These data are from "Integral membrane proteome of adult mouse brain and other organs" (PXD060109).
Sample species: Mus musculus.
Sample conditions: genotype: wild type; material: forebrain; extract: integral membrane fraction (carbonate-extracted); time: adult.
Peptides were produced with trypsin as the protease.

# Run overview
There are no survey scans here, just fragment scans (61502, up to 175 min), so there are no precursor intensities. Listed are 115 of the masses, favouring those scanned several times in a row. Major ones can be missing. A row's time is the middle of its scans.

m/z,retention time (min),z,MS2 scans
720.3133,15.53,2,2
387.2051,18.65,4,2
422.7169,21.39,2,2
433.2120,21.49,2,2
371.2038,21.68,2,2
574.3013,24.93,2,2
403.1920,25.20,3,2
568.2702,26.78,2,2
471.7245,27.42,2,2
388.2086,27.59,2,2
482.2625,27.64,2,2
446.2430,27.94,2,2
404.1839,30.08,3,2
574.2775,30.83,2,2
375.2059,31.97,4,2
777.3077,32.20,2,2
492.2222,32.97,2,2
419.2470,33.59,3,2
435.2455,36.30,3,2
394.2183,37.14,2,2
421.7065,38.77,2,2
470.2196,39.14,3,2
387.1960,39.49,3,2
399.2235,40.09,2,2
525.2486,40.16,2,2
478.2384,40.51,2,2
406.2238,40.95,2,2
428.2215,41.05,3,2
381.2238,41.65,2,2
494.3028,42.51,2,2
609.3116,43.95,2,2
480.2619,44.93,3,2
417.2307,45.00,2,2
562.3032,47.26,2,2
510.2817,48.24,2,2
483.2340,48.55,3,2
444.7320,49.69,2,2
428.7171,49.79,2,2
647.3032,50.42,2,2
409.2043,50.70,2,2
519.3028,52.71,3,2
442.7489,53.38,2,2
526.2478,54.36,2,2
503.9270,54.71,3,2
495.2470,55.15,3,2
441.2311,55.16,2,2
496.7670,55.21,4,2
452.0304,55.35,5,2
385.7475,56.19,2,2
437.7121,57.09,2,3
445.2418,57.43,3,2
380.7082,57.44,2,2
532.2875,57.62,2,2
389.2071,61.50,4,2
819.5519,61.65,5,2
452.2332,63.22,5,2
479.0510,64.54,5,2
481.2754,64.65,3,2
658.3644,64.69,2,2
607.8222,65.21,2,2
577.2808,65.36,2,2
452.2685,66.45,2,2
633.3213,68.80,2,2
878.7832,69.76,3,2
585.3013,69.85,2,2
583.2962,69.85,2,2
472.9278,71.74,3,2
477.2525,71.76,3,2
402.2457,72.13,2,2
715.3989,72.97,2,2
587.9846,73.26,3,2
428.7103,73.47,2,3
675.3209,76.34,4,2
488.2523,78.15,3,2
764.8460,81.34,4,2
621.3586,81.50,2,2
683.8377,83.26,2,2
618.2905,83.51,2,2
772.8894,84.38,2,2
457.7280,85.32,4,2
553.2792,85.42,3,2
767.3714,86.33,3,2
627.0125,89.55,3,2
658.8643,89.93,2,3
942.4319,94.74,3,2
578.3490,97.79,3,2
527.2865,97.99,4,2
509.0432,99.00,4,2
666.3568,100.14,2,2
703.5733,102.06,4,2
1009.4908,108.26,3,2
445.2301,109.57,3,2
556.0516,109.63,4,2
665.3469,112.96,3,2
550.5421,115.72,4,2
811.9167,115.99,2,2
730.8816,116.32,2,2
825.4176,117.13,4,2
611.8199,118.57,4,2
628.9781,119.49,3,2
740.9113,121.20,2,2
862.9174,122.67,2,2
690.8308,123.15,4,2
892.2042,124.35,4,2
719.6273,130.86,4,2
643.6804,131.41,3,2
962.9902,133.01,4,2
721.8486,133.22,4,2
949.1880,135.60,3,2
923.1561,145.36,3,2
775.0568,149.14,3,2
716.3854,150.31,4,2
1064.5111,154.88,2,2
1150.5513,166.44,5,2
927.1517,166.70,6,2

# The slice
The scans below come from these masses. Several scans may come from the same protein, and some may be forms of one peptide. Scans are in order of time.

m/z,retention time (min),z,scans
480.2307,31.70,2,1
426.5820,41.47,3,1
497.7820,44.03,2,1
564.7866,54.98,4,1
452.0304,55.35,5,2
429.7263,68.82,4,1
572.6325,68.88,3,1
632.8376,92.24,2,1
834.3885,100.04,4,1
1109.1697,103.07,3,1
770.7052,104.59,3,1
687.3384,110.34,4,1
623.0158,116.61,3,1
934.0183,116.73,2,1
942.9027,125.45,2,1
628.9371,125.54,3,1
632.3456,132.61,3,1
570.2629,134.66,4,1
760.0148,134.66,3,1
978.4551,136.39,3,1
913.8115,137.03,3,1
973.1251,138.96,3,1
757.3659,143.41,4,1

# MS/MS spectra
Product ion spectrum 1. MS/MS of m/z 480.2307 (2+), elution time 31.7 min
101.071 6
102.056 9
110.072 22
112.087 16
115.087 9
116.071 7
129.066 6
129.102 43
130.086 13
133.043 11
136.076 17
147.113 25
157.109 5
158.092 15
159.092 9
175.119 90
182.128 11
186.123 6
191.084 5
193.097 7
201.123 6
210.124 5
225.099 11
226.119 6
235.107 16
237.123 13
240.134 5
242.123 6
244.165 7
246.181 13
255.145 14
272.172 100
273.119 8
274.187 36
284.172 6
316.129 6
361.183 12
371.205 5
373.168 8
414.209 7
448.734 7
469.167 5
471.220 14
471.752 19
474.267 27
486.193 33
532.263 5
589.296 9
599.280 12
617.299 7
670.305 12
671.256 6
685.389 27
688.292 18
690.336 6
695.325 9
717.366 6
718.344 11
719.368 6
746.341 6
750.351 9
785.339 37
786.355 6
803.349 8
Peaks accounted for: {"175.119": "y1", "361.183": "y3", "474.267": "y4", "589.296": "y5", "718.344": "y6", "242.123": "b2", "486.193": "b4", "599.280": "b5", "670.305": "b6", "785.339": "b7", "157.109": "y1-H2O", "158.092": "y1-NH3", "273.119": "y2-NH3", "225.099": "b2-NH3", "469.167": "b4-NH3", "471.220": "p-H2O 2+", "102.056": "imm(E)", "112.087": "imm(R-NH3)"}
Likeliest peptide: [Formyl]-GREDIADR
P(correct): 0.65

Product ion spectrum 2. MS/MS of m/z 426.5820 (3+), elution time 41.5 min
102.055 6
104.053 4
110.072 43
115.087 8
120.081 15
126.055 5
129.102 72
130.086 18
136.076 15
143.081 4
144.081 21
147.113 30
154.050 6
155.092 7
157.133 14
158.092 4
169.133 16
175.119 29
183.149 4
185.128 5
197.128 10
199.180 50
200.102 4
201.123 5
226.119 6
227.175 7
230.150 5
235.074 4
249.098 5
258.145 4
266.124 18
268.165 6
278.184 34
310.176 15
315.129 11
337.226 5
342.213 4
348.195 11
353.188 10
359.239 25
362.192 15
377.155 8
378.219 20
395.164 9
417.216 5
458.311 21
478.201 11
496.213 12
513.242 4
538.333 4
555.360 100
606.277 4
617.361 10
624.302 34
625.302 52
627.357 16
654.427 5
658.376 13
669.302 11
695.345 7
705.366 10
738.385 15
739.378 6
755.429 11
Peaks accounted for: {"175.119": "y1", "359.239": "y3", "458.311": "y4", "555.360": "y5", "278.184": "y5 2+", "654.427": "y6", "266.124": "b2", "395.164": "b3", "496.213": "b4", "624.302": "b5", "362.192": "b6 2+", "158.092": "y1-NH3", "342.213": "y3-NH3", "538.333": "y5-NH3", "249.098": "b2-NH3", "377.155": "b3-H2O", "478.201": "b4-H2O", "705.366": "b6-H2O", "353.188": "b6-H2O 2+", "157.133": "internal AI-CO", "169.133": "internal VP-CO", "185.128": "internal AI", "197.128": "internal VP", "230.150": "internal TK", "268.165": "internal PVA", "102.055": "imm(E)", "110.072": "imm(H)"}
Likeliest peptide: HQETKVPVAIR
P(correct): 0.99

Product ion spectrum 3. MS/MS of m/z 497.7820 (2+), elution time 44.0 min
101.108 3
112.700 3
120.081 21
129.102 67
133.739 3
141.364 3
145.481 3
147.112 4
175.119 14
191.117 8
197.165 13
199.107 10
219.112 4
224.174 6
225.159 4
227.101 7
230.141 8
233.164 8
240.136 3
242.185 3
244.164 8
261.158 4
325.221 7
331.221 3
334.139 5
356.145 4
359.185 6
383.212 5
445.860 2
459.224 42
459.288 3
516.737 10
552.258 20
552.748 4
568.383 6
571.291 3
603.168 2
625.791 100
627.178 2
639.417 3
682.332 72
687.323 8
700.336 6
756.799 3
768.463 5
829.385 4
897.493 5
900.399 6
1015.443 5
Peaks accounted for: -
Likeliest peptide: no peptide assigned

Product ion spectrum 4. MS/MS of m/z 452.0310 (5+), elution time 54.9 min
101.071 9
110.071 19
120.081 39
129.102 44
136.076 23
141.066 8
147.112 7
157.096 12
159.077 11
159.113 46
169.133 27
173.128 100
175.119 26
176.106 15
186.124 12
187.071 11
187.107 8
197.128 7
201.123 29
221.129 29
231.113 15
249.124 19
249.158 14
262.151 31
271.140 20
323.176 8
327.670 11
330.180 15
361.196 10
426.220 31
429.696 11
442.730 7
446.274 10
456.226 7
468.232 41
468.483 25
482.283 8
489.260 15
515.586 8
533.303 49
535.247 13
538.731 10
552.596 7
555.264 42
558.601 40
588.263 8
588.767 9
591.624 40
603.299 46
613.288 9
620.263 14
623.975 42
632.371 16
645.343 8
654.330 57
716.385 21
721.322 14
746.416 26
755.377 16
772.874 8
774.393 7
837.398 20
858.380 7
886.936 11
Peaks accounted for: {"175.119": "y1", "482.283": "y4", "645.343": "y5", "323.176": "y5 2+", "774.393": "y6", "456.226": "y7 2+", "772.874": "y13 2+", "515.586": "y13 3+", "837.398": "y14 2+", "558.601": "y14 3+", "886.936": "y15 2+", "591.624": "y15 3+", "623.975": "y16 3+", "201.123": "b2", "173.128": "a2", "110.071": "imm(H)", "136.076": "imm(Y)"}
Likeliest peptide: TVSVPVEGRPHGEHEYHLGR
P(correct): 0.99
Further peaks fit a co-eluting peptide: GVNVSALSR/2 at m/z 451.76, with b2 157.096, y2 262.151, b3 271.140, y4 446.274, y5 533.303, y6 632.371, y7 746.416

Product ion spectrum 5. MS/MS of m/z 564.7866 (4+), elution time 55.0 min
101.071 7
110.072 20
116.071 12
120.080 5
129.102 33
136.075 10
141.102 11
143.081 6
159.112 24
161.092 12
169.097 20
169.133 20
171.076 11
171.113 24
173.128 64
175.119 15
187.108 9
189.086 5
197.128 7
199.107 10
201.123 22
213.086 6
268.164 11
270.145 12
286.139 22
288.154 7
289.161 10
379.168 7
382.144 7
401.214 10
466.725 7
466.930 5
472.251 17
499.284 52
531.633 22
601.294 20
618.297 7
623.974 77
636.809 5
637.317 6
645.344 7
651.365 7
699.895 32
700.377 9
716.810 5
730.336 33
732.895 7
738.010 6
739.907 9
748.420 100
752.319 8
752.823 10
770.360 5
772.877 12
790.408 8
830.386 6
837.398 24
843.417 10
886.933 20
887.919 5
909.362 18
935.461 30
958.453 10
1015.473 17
The same neutral mass as scan 4, at another charge and at about the same time. The peaks in common include scan 4's b2, y1, y5, y13 2+, y14 2+, y15 2+ and y16 3+.
Peaks accounted for: {"175.119": "y1", "645.344": "y5", "772.877": "y13 2+", "837.398": "y14 2+", "886.933": "y15 2+", "935.461": "y16 2+", "623.974": "y16 3+", "201.123": "b2", "288.154": "b3", "270.145": "b3-H2O", "173.128": "a2", "286.139": "internal VEG", "110.072": "imm(H)", "136.075": "imm(Y)"}
Likeliest peptide: TVSVPVEGRPHGEHEYHLGR
P(correct): 0.90

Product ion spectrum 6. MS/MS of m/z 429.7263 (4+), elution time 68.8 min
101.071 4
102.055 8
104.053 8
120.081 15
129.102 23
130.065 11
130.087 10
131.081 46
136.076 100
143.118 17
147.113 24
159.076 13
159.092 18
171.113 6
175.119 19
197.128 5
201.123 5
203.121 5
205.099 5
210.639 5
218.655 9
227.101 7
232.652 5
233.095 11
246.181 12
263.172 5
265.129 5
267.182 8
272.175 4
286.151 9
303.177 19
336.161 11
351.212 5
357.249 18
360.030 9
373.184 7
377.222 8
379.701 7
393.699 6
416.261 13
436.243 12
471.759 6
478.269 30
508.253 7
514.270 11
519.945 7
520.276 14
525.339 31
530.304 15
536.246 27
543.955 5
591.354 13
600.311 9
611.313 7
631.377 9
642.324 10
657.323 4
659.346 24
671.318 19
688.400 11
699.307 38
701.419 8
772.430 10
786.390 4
Peaks accounted for: {"175.119": "y1", "303.177": "y2", "416.261": "y3", "530.304": "y4", "659.346": "y5", "772.430": "y6", "519.945": "y12 3+", "159.076": "b2", "286.151": "y2-NH3", "642.324": "y5-NH3", "131.081": "a2", "101.071": "imm(Q)", "102.055": "imm(E)", "159.092": "imm(W)"}
Likeliest peptide: SAAERDKWIENLQR
P(correct): 0.99
Further peaks fit a co-eluting peptide: SREYYITMVK/3 at m/z 430.56, with y1 147.113, y2 246.181, b3 373.184, y3 377.222, y4 478.269, b4 536.246, y5 591.354, b5 699.307

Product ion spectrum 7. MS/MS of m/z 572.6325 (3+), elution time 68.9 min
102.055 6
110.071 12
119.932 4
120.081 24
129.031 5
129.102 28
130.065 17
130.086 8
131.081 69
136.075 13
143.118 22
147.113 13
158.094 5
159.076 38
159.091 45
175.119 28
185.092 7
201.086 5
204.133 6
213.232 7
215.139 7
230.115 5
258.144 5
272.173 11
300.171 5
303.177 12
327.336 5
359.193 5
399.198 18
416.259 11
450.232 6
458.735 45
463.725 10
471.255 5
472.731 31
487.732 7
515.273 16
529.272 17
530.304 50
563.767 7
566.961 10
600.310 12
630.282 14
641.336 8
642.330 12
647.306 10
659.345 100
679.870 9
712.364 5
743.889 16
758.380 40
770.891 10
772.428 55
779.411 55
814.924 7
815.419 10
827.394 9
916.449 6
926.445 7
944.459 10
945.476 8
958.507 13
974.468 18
The same neutral mass as scan 6, in a different charge state and at about the same time. Shared peaks include scan 6's b2, y1, y2, y3, y4, y5 and y6.
Peaks accounted for: {"175.119": "y1", "303.177": "y2", "416.259": "y3", "530.304": "y4", "659.345": "y5", "772.428": "y6", "958.507": "y7", "743.889": "y11 2+", "779.411": "y12 2+", "814.924": "y13 2+", "159.076": "b2", "230.115": "b3", "630.282": "b6", "758.380": "b7", "944.459": "b8", "472.731": "b8 2+", "529.272": "b9 2+", "158.094": "y1-NH3", "641.336": "y5-H2O", "770.891": "y12-NH3 2+", "926.445": "b8-H2O", "463.725": "b8-H2O 2+", "131.081": "a2", "566.961": "p-NH3 3+", "201.086": "internal AE", "272.173": "internal WI-CO", "300.171": "internal WI", "102.055": "imm(E)", "159.091": "imm(W)", "815.419": "y13 2+ isotope"}
Likeliest peptide: SAAERDKWIENLQR
P(correct): 0.99

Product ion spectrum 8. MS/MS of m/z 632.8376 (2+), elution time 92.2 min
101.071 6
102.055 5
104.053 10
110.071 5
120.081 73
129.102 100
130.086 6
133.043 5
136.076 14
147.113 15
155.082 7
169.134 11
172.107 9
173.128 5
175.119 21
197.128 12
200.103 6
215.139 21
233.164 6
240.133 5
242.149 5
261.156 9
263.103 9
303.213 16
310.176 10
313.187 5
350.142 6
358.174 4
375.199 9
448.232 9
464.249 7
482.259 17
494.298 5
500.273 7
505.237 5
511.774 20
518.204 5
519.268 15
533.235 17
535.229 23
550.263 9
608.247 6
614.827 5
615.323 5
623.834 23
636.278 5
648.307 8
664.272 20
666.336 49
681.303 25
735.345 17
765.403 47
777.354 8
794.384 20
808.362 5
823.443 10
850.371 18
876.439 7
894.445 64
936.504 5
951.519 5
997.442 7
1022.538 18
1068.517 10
Peaks accounted for: {"175.119": "y1", "448.232": "y3", "519.268": "y4", "666.336": "y5", "765.403": "y6", "894.445": "y7", "1022.538": "y8", "511.774": "y8 2+", "500.273": "b4", "876.439": "y7-H2O", "482.259": "b4-H2O", "102.055": "a1", "215.139": "a2", "623.834": "p-H2O 2+", "120.081": "imm(F)"}
Likeliest peptide: ELKEVFASWR
P(correct): 0.99

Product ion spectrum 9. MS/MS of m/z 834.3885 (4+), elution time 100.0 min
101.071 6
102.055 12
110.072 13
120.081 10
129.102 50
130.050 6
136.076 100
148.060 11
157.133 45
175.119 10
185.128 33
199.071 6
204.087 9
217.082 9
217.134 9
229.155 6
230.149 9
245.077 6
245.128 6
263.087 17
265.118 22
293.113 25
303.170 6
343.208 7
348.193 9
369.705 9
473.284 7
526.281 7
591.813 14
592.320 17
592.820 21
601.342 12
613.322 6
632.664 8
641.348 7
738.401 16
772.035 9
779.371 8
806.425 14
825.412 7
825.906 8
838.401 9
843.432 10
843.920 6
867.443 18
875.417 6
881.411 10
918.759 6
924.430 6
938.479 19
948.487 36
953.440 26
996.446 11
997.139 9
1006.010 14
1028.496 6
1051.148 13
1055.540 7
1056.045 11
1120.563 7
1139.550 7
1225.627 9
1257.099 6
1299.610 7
Peaks accounted for: {"175.119": "y1", "473.284": "y4", "601.342": "y5", "738.401": "y6", "369.705": "y6 2+", "867.443": "y7", "938.479": "y8", "526.281": "y9 2+", "1225.627": "y11", "613.322": "y11 2+", "779.371": "y14 2+", "843.432": "y15 2+", "948.487": "y17 2+", "632.664": "y17 3+", "1006.010": "y18 2+", "1055.540": "y19 2+", "1257.099": "y22 2+", "838.401": "y22 3+", "881.411": "y23 3+", "924.430": "y24 3+", "953.440": "y25 3+", "996.446": "y26 3+", "185.128": "b2", "348.193": "b3", "157.133": "a2", "199.071": "internal ES-H2O", "217.082": "internal ES", "265.118": "internal YE-CO", "293.113": "internal YE", "101.071": "imm(Q)", "102.055": "imm(E)", "110.072": "imm(H)", "136.076": "imm(Y)", "1056.045": "y19 2+ isotope"}
Likeliest peptide: ALYESEENC[Carbamidomethyl]EVDPIKC[Carbamidomethyl]TASSLAEHQANLR
P(correct): 0.99

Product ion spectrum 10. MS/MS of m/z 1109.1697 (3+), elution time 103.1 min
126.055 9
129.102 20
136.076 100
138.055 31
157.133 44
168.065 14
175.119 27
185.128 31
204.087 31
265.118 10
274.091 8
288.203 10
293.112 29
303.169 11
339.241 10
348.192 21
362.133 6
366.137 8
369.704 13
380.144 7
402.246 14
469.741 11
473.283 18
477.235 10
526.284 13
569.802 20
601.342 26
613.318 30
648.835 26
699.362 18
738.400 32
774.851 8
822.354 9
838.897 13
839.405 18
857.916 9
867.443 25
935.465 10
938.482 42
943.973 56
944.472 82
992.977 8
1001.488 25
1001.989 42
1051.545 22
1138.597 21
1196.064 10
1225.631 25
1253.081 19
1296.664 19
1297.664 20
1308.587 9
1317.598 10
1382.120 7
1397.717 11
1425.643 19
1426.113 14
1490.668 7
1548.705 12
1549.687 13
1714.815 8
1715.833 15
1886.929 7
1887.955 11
Against scan 9, the neutral mass is about 9.04 Da lighter. Shared peaks include that scan's y5, y6, y6 2+, y7, y8, y9 2+, y11 and y11 2+. Shifted by that mass, divided by the ion's charge: scan 9's y14 2+ to 774.851, y15 2+ to 838.897, y17 2+ to 943.973, y18 2+ to 1001.488.
Peaks accounted for: {"175.119": "y1", "288.203": "y2", "402.246": "y3", "473.283": "y4", "601.342": "y5", "738.400": "y6", "369.704": "y6 2+", "867.443": "y7", "938.482": "y8", "469.741": "y8 2+", "526.284": "y9 2+", "1138.597": "y10", "569.802": "y10 2+", "1225.631": "y11", "613.318": "y11 2+", "1296.664": "y12", "648.835": "y12 2+", "1397.717": "y13", "699.362": "y13 2+", "1548.705": "y14", "774.851": "y14 2+", "838.897": "y15 2+", "1886.929": "y17", "943.973": "y17 2+", "1001.488": "y18 2+", "185.128": "b2", "348.192": "b3", "477.235": "b4", "822.354": "b7", "935.465": "y17-NH3 2+", "992.977": "y18-NH3 2+", "1308.587": "y23-NH3 2+", "157.133": "a2", "265.118": "internal YE-CO", "293.112": "internal YE", "339.241": "internal PIK", "362.133": "internal YES-H2O", "380.144": "internal YES", "136.076": "imm(Y)", "839.405": "y15 2+ isotope", "944.472": "y17 2+ isotope", "1001.989": "y18 2+ isotope", "1297.664": "y12 isotope"}
Likeliest peptide: ALYESEENC[Carbamidomethyl]EVDPIKC[Trioxidation]TASSLAEHQANLR
P(correct): 0.90

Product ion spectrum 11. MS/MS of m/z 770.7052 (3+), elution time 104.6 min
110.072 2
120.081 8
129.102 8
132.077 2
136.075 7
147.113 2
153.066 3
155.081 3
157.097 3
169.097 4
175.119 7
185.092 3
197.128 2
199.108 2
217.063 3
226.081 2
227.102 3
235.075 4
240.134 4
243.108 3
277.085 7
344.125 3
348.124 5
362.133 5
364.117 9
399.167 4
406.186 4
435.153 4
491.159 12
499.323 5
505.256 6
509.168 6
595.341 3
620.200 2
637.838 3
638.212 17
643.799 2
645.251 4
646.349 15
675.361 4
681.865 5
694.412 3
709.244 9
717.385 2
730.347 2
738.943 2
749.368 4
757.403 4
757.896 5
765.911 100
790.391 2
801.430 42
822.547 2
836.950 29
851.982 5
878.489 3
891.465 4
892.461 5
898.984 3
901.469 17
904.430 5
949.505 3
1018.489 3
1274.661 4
Peaks accounted for: {"175.119": "y1", "891.465": "y8", "646.349": "y11 2+", "681.865": "y12 2+", "717.385": "y13 2+", "765.911": "y14 2+", "801.430": "y15 2+", "836.950": "y16 2+", "901.469": "y17 2+", "362.133": "b3", "509.168": "b4", "638.212": "b5", "709.244": "b6", "1274.661": "y11-NH3", "637.838": "y11-NH3 2+", "757.403": "y14-NH3 2+", "892.461": "y17-H2O 2+", "344.125": "b3-H2O", "491.159": "b4-H2O", "620.200": "b5-H2O", "645.251": "b6-CH4SO", "749.368": "p-CH4SO 3+", "157.097": "internal PS-CO", "169.097": "internal AP", "185.092": "internal PS", "217.063": "internal SM[Oxidation]-H2O", "235.075": "internal SM[Oxidation]", "240.134": "internal AAP", "277.085": "internal M[Oxidation]E", "348.124": "internal M[Oxidation]EA", "364.117": "internal SM[Oxidation]E", "435.153": "internal SM[Oxidation]EA", "120.081": "imm(F)", "136.075": "imm(Y)"}
Likeliest peptide: [Gln->pyro-Glu]-QYSM[Oxidation]EAAPAAPFRPSQGFLSR
P(correct): 0.99

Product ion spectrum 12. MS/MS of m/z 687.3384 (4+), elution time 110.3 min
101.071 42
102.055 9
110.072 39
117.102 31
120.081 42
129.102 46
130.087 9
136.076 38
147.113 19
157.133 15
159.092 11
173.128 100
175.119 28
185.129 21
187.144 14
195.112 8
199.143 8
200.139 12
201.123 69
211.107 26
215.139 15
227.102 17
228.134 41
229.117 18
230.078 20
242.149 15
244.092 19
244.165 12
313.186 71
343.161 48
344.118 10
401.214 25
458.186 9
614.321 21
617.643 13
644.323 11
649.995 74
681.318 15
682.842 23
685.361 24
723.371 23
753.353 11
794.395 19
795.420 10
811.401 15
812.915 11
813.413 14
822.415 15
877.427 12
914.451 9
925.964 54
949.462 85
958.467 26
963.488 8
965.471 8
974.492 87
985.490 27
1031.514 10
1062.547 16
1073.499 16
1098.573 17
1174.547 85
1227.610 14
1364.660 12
Peaks accounted for: {"175.119": "y1", "401.214": "y3", "614.321": "y5", "685.361": "y6", "822.415": "y7", "985.490": "y8", "1098.573": "y9", "1227.610": "y10", "1364.660": "y11", "682.842": "y11 2+", "812.915": "y13 2+", "877.427": "y14 2+", "925.964": "y15 2+", "617.643": "y15 3+", "974.492": "y16 2+", "649.995": "y16 3+", "1031.514": "y17 2+", "228.134": "b2", "343.161": "b3", "965.471": "y16-H2O 2+", "211.107": "b2-NH3", "200.139": "a2", "195.112": "internal PP", "201.123": "internal DI-CO", "227.102": "internal PE", "229.117": "internal DI", "230.078": "internal ND", "244.092": "internal QD", "344.118": "internal NDN", "458.186": "internal DIND", "753.353": "internal PEFLHE", "101.071": "imm(Q)", "102.055": "imm(E)", "110.072": "imm(H)", "120.081": "imm(F)", "136.076": "imm(Y)", "813.413": "y13 2+ isotope"}
Likeliest peptide: VQDINDNPPEFLHEIYHANVPER
P(correct): 0.99
Further peaks fit a co-eluting peptide: ALQLPEPDLEIH/2 at m/z 687.87, with b2 185.129, b3 313.186, y6 723.371, y8 949.462, y9 1062.547

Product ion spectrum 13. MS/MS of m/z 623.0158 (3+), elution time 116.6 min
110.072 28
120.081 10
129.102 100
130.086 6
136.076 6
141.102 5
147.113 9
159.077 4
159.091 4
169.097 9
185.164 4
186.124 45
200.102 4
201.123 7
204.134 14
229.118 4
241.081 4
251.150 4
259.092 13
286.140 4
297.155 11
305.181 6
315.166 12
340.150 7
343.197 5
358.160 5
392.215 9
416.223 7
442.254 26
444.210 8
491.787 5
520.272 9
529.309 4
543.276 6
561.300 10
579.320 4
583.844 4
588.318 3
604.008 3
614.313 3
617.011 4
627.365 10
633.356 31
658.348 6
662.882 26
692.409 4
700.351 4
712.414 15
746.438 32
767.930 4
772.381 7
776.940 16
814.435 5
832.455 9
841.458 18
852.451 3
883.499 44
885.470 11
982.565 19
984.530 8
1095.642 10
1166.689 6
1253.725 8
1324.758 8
Peaks accounted for: {"147.113": "y1", "204.134": "y2", "305.181": "y3", "392.215": "y4", "520.272": "y5", "633.356": "y6", "746.438": "y7", "883.499": "y8", "442.254": "y8 2+", "982.565": "y9", "491.787": "y9 2+", "1095.642": "y10", "1166.689": "y11", "583.844": "y11 2+", "1253.725": "y12", "627.365": "y12 2+", "1324.758": "y13", "662.882": "y13 2+", "712.414": "y14 2+", "776.940": "y15 2+", "841.458": "y16 2+", "604.008": "y17 3+", "186.124": "b2", "315.166": "b3", "444.210": "b4", "543.276": "b5", "614.313": "b6", "772.381": "b8", "885.470": "b9", "984.530": "b10", "561.300": "b11 2+", "832.455": "b16 2+", "129.102": "y1-H2O", "130.086": "y1-NH3", "767.930": "y15-H2O 2+", "169.097": "b2-NH3", "297.155": "b3-H2O", "852.451": "b17-NH3 2+", "617.011": "p-H2O 3+", "159.077": "internal AS", "201.123": "internal EV-CO", "229.118": "internal EV", "241.081": "internal EE-H2O", "251.150": "internal HI", "259.092": "internal EE", "340.150": "internal EEV-H2O", "343.197": "internal ASAL", "358.160": "internal EEV", "110.072": "imm(H)"}
Likeliest peptide: GKEEVASALVHILQSTGK
P(correct): 0.99

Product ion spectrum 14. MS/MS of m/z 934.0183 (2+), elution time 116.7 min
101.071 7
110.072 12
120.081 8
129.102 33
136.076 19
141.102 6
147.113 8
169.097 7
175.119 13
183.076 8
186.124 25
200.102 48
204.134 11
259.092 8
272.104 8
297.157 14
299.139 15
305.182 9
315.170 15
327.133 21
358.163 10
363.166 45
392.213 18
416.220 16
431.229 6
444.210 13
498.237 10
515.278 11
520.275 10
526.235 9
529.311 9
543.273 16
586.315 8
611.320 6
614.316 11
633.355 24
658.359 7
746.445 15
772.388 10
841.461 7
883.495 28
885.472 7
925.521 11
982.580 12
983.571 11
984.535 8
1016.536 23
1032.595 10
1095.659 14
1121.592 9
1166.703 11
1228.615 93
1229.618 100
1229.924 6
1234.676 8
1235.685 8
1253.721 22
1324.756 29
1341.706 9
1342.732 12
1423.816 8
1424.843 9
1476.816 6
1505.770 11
The same neutral mass as scan 13, at another charge and at about the same time. Shared peaks include that scan's y7, y8, y9, y10, y11, y12, y13 and y16 2+.
Peaks accounted for: {"147.113": "y1", "204.134": "y2", "305.182": "y3", "392.213": "y4", "520.275": "y5", "633.355": "y6", "746.445": "y7", "883.495": "y8", "982.580": "y9", "1095.659": "y10", "1166.703": "y11", "1253.721": "y12", "1324.756": "y13", "1423.816": "y14", "841.461": "y16 2+", "186.124": "b2", "315.170": "b3", "444.210": "b4", "543.273": "b5", "614.316": "b6", "772.388": "b8", "885.472": "b9", "984.535": "b10", "1121.592": "b11", "1234.676": "b12", "129.102": "y1-H2O", "169.097": "b2-NH3", "297.157": "b3-H2O", "515.278": "a5", "586.315": "a6", "358.163": "internal EEV", "101.071": "imm(Q)", "110.072": "imm(H)", "1235.685": "b12 isotope"}
Likeliest peptide: GKEEVASALVHILQSTGK
P(correct): 0.99

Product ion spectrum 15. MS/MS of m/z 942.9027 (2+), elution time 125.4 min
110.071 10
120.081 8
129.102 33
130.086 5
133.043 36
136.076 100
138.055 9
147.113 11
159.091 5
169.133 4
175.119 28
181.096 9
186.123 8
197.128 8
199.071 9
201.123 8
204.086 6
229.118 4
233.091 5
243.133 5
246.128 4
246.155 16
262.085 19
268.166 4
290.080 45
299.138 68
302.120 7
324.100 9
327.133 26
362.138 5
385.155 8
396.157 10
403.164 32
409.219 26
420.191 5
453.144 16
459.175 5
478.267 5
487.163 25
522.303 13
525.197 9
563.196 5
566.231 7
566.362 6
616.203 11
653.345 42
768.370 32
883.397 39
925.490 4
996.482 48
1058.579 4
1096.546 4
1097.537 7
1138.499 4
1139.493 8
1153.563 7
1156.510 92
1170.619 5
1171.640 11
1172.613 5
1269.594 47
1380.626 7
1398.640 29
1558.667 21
Peaks accounted for: {"175.119": "y1", "246.155": "y2", "409.219": "y3", "522.303": "y4", "653.345": "y5", "768.370": "y6", "883.397": "y7", "996.482": "y8", "1156.510": "y9", "1269.594": "y10", "1398.640": "y11", "1558.667": "y12", "327.133": "b2", "487.163": "b3", "616.203": "b4", "1138.499": "y9-H2O", "1139.493": "y9-NH3", "1380.626": "y11-H2O", "299.138": "a2", "201.123": "internal LD-CO", "229.118": "internal LD", "243.133": "internal EL", "262.085": "internal C[Carbamidomethyl]E-CO", "290.080": "internal C[Carbamidomethyl]E", "324.100": "internal YC[Carbamidomethyl]", "385.155": "internal C[Carbamidomethyl]EL-H2O", "403.164": "internal C[Carbamidomethyl]EL", "453.144": "internal YC[Carbamidomethyl]E", "563.196": "internal C[Carbamidomethyl]ELC[Carbamidomethyl]", "566.231": "internal YC[Carbamidomethyl]EL", "133.043": "imm(C(cam))", "136.076": "imm(Y)"}
Likeliest peptide: YYC[Carbamidomethyl]ELC[Carbamidomethyl]LDDMLYAR
P(correct): 0.99

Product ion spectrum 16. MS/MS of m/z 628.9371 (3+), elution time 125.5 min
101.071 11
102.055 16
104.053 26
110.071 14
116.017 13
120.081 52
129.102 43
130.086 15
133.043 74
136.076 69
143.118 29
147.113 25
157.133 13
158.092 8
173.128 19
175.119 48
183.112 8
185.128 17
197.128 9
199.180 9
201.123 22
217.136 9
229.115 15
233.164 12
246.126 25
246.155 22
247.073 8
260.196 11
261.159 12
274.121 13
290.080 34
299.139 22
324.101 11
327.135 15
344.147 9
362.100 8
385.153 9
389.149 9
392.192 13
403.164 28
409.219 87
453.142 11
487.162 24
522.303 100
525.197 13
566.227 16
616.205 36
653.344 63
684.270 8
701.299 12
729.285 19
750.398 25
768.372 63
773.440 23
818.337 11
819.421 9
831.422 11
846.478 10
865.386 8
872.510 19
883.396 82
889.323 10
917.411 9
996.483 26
The same neutral mass as scan 15, at another charge and at about the same time. Shared peaks include scan 15's y1, y2, y3, y4, y5, y6, y7 and y8.
Peaks accounted for: {"175.119": "y1", "246.155": "y2", "409.219": "y3", "522.303": "y4", "653.344": "y5", "768.372": "y6", "883.396": "y7", "996.483": "y8", "327.135": "b2", "487.162": "b3", "616.205": "b4", "729.285": "b5", "889.323": "b6", "158.092": "y1-NH3", "392.192": "y3-NH3", "865.386": "y7-H2O", "299.139": "a2", "701.299": "a5", "246.126": "internal LC[Carbamidomethyl]-CO", "247.073": "internal DM", "274.121": "internal LC[Carbamidomethyl]", "290.080": "internal C[Carbamidomethyl]E", "324.101": "internal YC[Carbamidomethyl]", "344.147": "internal LDD", "362.100": "internal DDM", "385.153": "internal C[Carbamidomethyl]EL-H2O", "389.149": "internal C[Carbamidomethyl]LD", "403.164": "internal C[Carbamidomethyl]EL", "453.142": "internal YC[Carbamidomethyl]E", "566.227": "internal YC[Carbamidomethyl]EL", "102.055": "imm(E)", "104.053": "imm(M)", "133.043": "imm(C(cam))", "136.076": "imm(Y)"}
Likeliest peptide: YYC[Carbamidomethyl]ELC[Carbamidomethyl]LDDMLYAR
P(correct): 0.99

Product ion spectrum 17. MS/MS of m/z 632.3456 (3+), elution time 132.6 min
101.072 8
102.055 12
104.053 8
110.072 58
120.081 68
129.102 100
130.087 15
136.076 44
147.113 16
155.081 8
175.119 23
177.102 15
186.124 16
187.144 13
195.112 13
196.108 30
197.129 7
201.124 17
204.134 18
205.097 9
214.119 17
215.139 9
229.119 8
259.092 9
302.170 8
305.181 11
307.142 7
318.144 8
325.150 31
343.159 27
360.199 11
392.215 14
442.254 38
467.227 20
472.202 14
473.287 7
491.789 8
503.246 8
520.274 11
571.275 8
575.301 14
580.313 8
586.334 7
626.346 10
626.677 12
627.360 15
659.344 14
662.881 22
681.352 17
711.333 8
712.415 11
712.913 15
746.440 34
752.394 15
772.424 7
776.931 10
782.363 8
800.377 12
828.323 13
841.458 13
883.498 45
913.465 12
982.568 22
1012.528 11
Compared with scan 13, the neutral mass is about 27.99 Da heavier. Shared peaks include that scan's y8 2+, y9, y9 2+, y12 2+, y13 2+, y14 2+, y15 2+ and y16 2+. Shifted by that mass: that scan's b2 to 214.119, b3 to 343.159, b4 to 472.202, b5 to 571.275, b8 to 800.377.
Peaks accounted for: {"147.113": "y1", "204.134": "y2", "305.181": "y3", "392.215": "y4", "520.274": "y5", "746.440": "y7", "883.498": "y8", "442.254": "y8 2+", "982.568": "y9", "491.789": "y9 2+", "627.360": "y12 2+", "662.881": "y13 2+", "712.415": "y14 2+", "776.931": "y15 2+", "841.458": "y16 2+", "214.119": "b2", "343.159": "b3", "472.202": "b4", "571.275": "b5", "800.377": "b8", "913.465": "b9", "1012.528": "b10", "575.301": "b11 2+", "129.102": "y1-H2O", "130.087": "y1-NH3", "503.246": "y5-NH3", "196.108": "b2-H2O", "325.150": "b3-H2O", "711.333": "b7-H2O", "782.363": "b8-H2O", "186.124": "a2", "626.346": "p-H2O 3+", "626.677": "p-NH3 3+", "201.124": "internal EV-CO", "229.119": "internal EV", "259.092": "internal EE", "101.072": "imm(Q)", "102.055": "imm(E)", "110.072": "imm(H)", "712.913": "y14 2+ isotope"}
Likeliest peptide: [Formyl]-GKEEVASALVHILQSTGK
P(correct): 0.85

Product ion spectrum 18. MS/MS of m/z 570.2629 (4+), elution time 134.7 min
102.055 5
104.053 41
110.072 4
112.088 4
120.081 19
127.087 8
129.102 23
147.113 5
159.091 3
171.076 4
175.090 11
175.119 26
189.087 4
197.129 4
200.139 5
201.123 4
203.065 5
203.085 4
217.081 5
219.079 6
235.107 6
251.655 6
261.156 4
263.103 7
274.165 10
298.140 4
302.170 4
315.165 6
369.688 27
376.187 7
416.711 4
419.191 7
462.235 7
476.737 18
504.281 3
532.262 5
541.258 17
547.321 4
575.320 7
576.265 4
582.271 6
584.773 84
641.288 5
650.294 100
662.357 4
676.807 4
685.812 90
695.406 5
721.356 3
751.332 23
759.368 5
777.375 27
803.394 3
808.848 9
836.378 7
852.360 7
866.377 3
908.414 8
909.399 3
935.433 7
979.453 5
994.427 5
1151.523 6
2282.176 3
Peaks accounted for: {"175.119": "y1", "582.271": "y4", "369.688": "y5 2+", "476.737": "y7 2+", "541.258": "y8 2+", "584.773": "y9 2+", "650.294": "y10 2+", "685.812": "y11 2+", "751.332": "y12 2+", "808.848": "y13 2+", "852.360": "y14 2+", "200.139": "b2", "315.165": "b3", "462.235": "b4", "575.320": "b5", "777.375": "b7", "908.414": "b8", "979.453": "b9", "836.378": "y6-NH3", "935.433": "y7-NH3", "1151.523": "y9-NH3", "576.265": "y9-NH3 2+", "641.288": "y10-H2O 2+", "676.807": "y11-H2O 2+", "298.140": "b3-NH3", "759.368": "b7-H2O", "547.321": "a5", "175.090": "internal MA-CO", "189.087": "internal SE-CO", "201.123": "internal LS", "203.065": "internal SD", "203.085": "internal MA", "217.081": "internal SE", "219.079": "internal MS", "235.107": "internal DF-CO", "263.103": "internal DF", "376.187": "internal DFL", "504.281": "internal KDFL", "102.055": "imm(E)", "104.053": "imm(M)", "112.088": "imm(R-NH3)", "120.081": "imm(F)"}
Likeliest peptide: AKDFLSDMAMSEVDRFMER
P(correct): 0.98

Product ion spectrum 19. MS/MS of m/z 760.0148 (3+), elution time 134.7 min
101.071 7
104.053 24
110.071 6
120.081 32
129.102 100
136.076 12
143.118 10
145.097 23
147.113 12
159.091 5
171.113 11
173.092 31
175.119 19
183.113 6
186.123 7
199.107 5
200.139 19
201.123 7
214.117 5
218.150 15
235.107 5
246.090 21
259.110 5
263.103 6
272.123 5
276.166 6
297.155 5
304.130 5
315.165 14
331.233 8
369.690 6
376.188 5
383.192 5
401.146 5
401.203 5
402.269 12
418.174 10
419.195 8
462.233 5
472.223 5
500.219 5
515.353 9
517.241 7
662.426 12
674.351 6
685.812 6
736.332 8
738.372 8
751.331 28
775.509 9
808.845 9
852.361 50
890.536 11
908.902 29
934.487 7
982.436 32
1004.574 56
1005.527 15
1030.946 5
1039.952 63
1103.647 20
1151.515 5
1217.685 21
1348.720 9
The same neutral mass as scan 18, at another charge and at about the same time. Recurring here: that scan's b3, b4, y1, y5 2+, y11 2+, y12 2+, y13 2+ and y14 2+.
Peaks accounted for: {"175.119": "y1", "738.372": "y5", "369.690": "y5 2+", "685.812": "y11 2+", "751.331": "y12 2+", "808.845": "y13 2+", "852.361": "y14 2+", "908.902": "y15 2+", "982.436": "y16 2+", "1039.952": "y17 2+", "736.332": "y18 3+", "200.139": "b2", "315.165": "b3", "462.233": "b4", "418.174": "y3-NH3", "1151.515": "y9-NH3", "1030.946": "y17-H2O 2+", "183.113": "b2-NH3", "297.155": "b3-H2O", "201.123": "internal LS", "235.107": "internal DF-CO", "263.103": "internal DF", "376.188": "internal DFL", "104.053": "imm(M)", "120.081": "imm(F)"}
Likeliest peptide: AKDFLSDMAMSEVDRFMER
P(correct): 0.99
Further peaks fit a co-eluting peptide: TAMNVNDLFLAIAK/2 at m/z 760.91, with y1 147.113, b2 173.092, y2 218.150, b3 304.130, y3 331.233, y4 402.269, y5 515.353, b5 517.241, y6 662.426, y7 775.509, y8 890.536, y9 1004.574, y10 1103.647, y11 1217.685, y12 1348.720

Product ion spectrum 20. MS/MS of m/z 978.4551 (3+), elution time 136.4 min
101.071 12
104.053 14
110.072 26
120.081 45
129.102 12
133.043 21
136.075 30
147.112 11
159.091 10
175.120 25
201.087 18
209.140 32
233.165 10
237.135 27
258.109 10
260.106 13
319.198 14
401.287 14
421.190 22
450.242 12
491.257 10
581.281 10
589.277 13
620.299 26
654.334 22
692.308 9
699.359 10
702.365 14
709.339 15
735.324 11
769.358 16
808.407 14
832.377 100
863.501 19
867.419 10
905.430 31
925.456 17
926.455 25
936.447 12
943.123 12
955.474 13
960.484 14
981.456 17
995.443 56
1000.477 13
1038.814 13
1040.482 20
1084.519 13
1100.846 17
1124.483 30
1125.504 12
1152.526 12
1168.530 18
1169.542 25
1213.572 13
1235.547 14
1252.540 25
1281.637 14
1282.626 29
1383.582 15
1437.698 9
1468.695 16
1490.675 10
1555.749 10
Peaks accounted for: {"175.120": "y1", "491.257": "y4", "620.299": "y5", "735.324": "y6", "832.377": "y7", "995.443": "y8", "1124.483": "y9", "1252.540": "y10", "1383.582": "y11", "421.190": "b3", "589.277": "b5", "702.365": "b6", "1437.698": "b13", "233.165": "a2", "101.071": "imm(Q)", "104.053": "imm(M)", "120.081": "imm(F)", "133.043": "imm(C(cam))", "136.075": "imm(Y)"}
Likeliest peptide: FLC[Carbamidomethyl]PAIM[Oxidation]SPSLFGLMQEYPDEQTSR
P(correct): 0.95
Further peaks fit a co-eluting peptide: EALSSWLQDGVDGFQFR/2 at m/z 977.97, with b2 201.087, y3 450.242, y5 654.334, y6 769.358, y8 925.456, y9 1040.482, y10 1168.530

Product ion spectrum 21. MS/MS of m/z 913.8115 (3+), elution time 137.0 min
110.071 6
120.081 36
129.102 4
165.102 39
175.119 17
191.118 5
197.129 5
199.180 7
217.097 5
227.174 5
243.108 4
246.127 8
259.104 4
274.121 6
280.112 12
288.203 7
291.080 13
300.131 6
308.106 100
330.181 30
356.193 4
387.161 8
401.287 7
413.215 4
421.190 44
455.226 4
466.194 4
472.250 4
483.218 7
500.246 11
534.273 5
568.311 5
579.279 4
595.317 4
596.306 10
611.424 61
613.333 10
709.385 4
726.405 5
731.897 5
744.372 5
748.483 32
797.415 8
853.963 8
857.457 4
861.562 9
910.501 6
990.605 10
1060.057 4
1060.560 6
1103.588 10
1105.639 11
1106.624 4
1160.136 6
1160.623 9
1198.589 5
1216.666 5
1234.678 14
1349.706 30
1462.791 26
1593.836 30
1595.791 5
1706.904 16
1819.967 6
Peaks accounted for: {"175.119": "y1", "288.203": "y2", "401.287": "y3", "611.424": "y5", "748.483": "y6", "861.562": "y7", "990.605": "y8", "1105.639": "y9", "1234.678": "y10", "1349.706": "y11", "1462.791": "y12", "731.897": "y12 2+", "1593.836": "y13", "797.415": "y13 2+", "1706.904": "y14", "853.963": "y14 2+", "910.501": "y15 2+", "1060.057": "y18 2+", "1103.588": "y19 2+", "1160.136": "y20 2+", "1216.666": "y21 2+", "308.106": "b2", "421.190": "b3", "534.273": "b4", "280.112": "a2", "199.180": "internal II-CO", "227.174": "internal II", "243.108": "internal NQ", "246.127": "internal C[Carbamidomethyl]I-CO", "259.104": "internal SGN", "274.121": "internal C[Carbamidomethyl]I", "300.131": "internal GNQ", "356.193": "internal NQL", "387.161": "internal SGNQ", "413.215": "internal GNQL", "110.071": "imm(H)", "120.081": "imm(F)", "1060.560": "y18 2+ isotope"}
Likeliest peptide: FC[Carbamidomethyl]IISGNQLLMLDEDEIHPLLIR
P(correct): 0.99

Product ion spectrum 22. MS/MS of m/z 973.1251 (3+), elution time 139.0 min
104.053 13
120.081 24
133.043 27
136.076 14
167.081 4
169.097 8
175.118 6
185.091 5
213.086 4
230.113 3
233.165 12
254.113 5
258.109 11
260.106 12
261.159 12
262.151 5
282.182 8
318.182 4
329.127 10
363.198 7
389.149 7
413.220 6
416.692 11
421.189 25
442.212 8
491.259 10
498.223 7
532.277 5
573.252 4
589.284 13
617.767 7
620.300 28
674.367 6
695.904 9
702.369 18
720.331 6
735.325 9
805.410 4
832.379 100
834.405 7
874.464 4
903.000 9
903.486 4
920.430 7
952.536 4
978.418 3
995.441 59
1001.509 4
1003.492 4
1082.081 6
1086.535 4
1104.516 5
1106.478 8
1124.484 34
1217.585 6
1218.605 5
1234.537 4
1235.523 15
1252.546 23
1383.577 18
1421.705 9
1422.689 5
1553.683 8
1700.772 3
Relative to scan 20, the neutral mass is about 15.99 Da lighter. The peaks in common include scan 20's y4, y5, y6, y7, y8, y9, y10 and y11. Moved by the same mass: scan 20's b13 to 1421.705.
Peaks accounted for: {"175.118": "y1", "262.151": "y2", "363.198": "y3", "491.259": "y4", "620.300": "y5", "735.325": "y6", "832.379": "y7", "416.692": "y7 2+", "995.441": "y8", "498.223": "y8 2+", "1124.484": "y9", "1252.546": "y10", "1383.577": "y11", "1553.683": "y13", "1700.772": "y14", "261.159": "b2", "421.189": "b3", "589.284": "b5", "702.369": "b6", "920.430": "b8", "1104.516": "b10", "1217.585": "b11", "1421.705": "b13", "978.418": "y8-NH3", "1106.478": "y9-H2O", "1234.537": "y10-H2O", "1235.523": "y10-NH3", "617.767": "y10-H2O 2+", "233.165": "a2", "674.367": "a6", "167.081": "internal SP-H2O", "169.097": "internal PA", "185.091": "internal SP", "213.086": "internal PD", "230.113": "internal QT", "258.109": "internal QE", "260.106": "internal MQ", "282.182": "internal PAI", "318.182": "internal LFG", "329.127": "internal C[Carbamidomethyl]PA", "389.149": "internal MQE", "413.220": "internal PAIM", "442.212": "internal LC[Carbamidomethyl]PA", "104.053": "imm(M)", "120.081": "imm(F)", "133.043": "imm(C(cam))", "136.076": "imm(Y)"}
Likeliest peptide: FLC[Carbamidomethyl]PAIMSPSLFGLMQEYPDEQTSR
P(correct): 0.99

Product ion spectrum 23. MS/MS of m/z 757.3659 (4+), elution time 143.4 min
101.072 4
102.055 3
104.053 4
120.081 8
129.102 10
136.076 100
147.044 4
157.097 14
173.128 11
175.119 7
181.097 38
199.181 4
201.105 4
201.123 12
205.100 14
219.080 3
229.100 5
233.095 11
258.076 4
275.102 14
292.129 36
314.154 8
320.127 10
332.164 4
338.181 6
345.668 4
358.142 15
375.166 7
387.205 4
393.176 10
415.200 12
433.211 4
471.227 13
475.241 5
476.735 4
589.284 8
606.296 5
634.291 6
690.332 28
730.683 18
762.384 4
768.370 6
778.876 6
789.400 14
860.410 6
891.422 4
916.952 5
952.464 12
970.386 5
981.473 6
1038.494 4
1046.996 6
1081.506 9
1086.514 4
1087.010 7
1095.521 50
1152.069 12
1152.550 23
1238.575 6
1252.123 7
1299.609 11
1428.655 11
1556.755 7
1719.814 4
Peaks accounted for: {"175.119": "y1", "338.181": "y2", "475.241": "y3", "589.284": "y4", "690.332": "y5", "345.668": "y5 2+", "789.400": "y6", "952.464": "y7", "476.735": "y7 2+", "1081.506": "y8", "1152.550": "y9", "1299.609": "y10", "1428.655": "y11", "1556.755": "y12", "778.876": "y12 2+", "1719.814": "y13", "860.410": "y13 2+", "916.952": "y14 2+", "981.473": "y15 2+", "1046.996": "y16 2+", "1095.521": "y17 2+", "730.683": "y17 3+", "1152.069": "y18 2+", "768.370": "y18 3+", "1252.123": "y20 2+", "292.129": "b2", "393.176": "b3", "1086.514": "y17-H2O 2+", "1087.010": "y17-NH3 2+", "275.102": "b2-NH3", "375.166": "b3-H2O", "173.128": "internal SI-CO", "201.105": "internal PM-CO", "201.123": "internal SI", "205.100": "internal TM-CO", "219.080": "internal MS", "229.100": "internal PM", "233.095": "internal TM", "314.154": "internal MSI-H2O", "320.127": "internal TMS", "332.164": "internal MSI", "358.142": "internal PME", "433.211": "internal TMSI", "471.227": "internal LPME", "634.291": "internal PMELY", "762.384": "internal PMELYK", "101.072": "imm(Q)", "102.055": "imm(E)", "104.053": "imm(M)", "120.081": "imm(F)", "136.076": "imm(Y)"}
Likeliest peptide: YQTMSILPMELYKEFAEYVTNHYR
P(correct): 0.99

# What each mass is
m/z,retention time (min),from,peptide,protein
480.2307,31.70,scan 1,[Formyl]-GREDIADR (uncertain),"Syngap1, if the peptide is right"
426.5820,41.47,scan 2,HQETKVPVAIR,Cdh11
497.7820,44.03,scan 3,unknown,-
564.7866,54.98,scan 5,TVSVPVEGRPHGEHEYHLGR,Syngap1
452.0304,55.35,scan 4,TVSVPVEGRPHGEHEYHLGR,Syngap1
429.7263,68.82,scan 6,SAAERDKWIENLQR,Syngap1
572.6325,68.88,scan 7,SAAERDKWIENLQR,Syngap1
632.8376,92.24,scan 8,ELKEVFASWR,Syngap1 (or a close relative)
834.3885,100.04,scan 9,ALYESEENC[Carbamidomethyl]EVDPIKC[Carbamidomethyl]TASSLAEHQANLR,Syngap1
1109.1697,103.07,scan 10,ALYESEENC[Carbamidomethyl]EVDPIKC[Trioxidation]TASSLAEHQANLR,Syngap1
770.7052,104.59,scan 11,[Gln->pyro-Glu]-QYSM[Oxidation]EAAPAAPFRPSQGFLSR,Syngap1
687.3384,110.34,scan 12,VQDINDNPPEFLHEIYHANVPER,Cdh11
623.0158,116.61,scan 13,GKEEVASALVHILQSTGK,Syngap1
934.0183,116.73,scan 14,GKEEVASALVHILQSTGK,Syngap1
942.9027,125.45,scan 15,YYC[Carbamidomethyl]ELC[Carbamidomethyl]LDDMLYAR,Syngap1
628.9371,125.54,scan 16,YYC[Carbamidomethyl]ELC[Carbamidomethyl]LDDMLYAR,Syngap1
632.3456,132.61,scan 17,[Formyl]-GKEEVASALVHILQSTGK,Syngap1
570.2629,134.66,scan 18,AKDFLSDMAMSEVDRFMER,Syngap1
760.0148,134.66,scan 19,AKDFLSDMAMSEVDRFMER,Syngap1
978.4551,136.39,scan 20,FLC[Carbamidomethyl]PAIM[Oxidation]SPSLFGLMQEYPDEQTSR,Syngap1
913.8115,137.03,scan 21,FC[Carbamidomethyl]IISGNQLLMLDEDEIHPLLIR,Syngap1
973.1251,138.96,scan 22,FLC[Carbamidomethyl]PAIMSPSLFGLMQEYPDEQTSR,Syngap1
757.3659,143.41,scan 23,YQTMSILPMELYKEFAEYVTNHYR,Syngap1

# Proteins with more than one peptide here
- Scans 2 and 12: 2 peptides of Cadherin-11 (Cdh11, P55288). These scans cover residues 149-171 and 467-477 of its 796 residues.
- Scans 4, 5, 6, 7, 8, 9, 10, 11, 13, 14, 15, 16, 17, 18, 19, 20, 21, 22 and 23: 11 peptides of Ras/Rap GTPase-activating protein SynGAP (Syngap1, F6SEU4). These scans cover residues 48-70, 85-104, 115-135, 235-248, 280-293, 406-429, 443-479, 516-544, 564-573 and 597-621 of its 1340 residues. 1 of the peptides could also come from a close relative. Scan 1 may belong here too.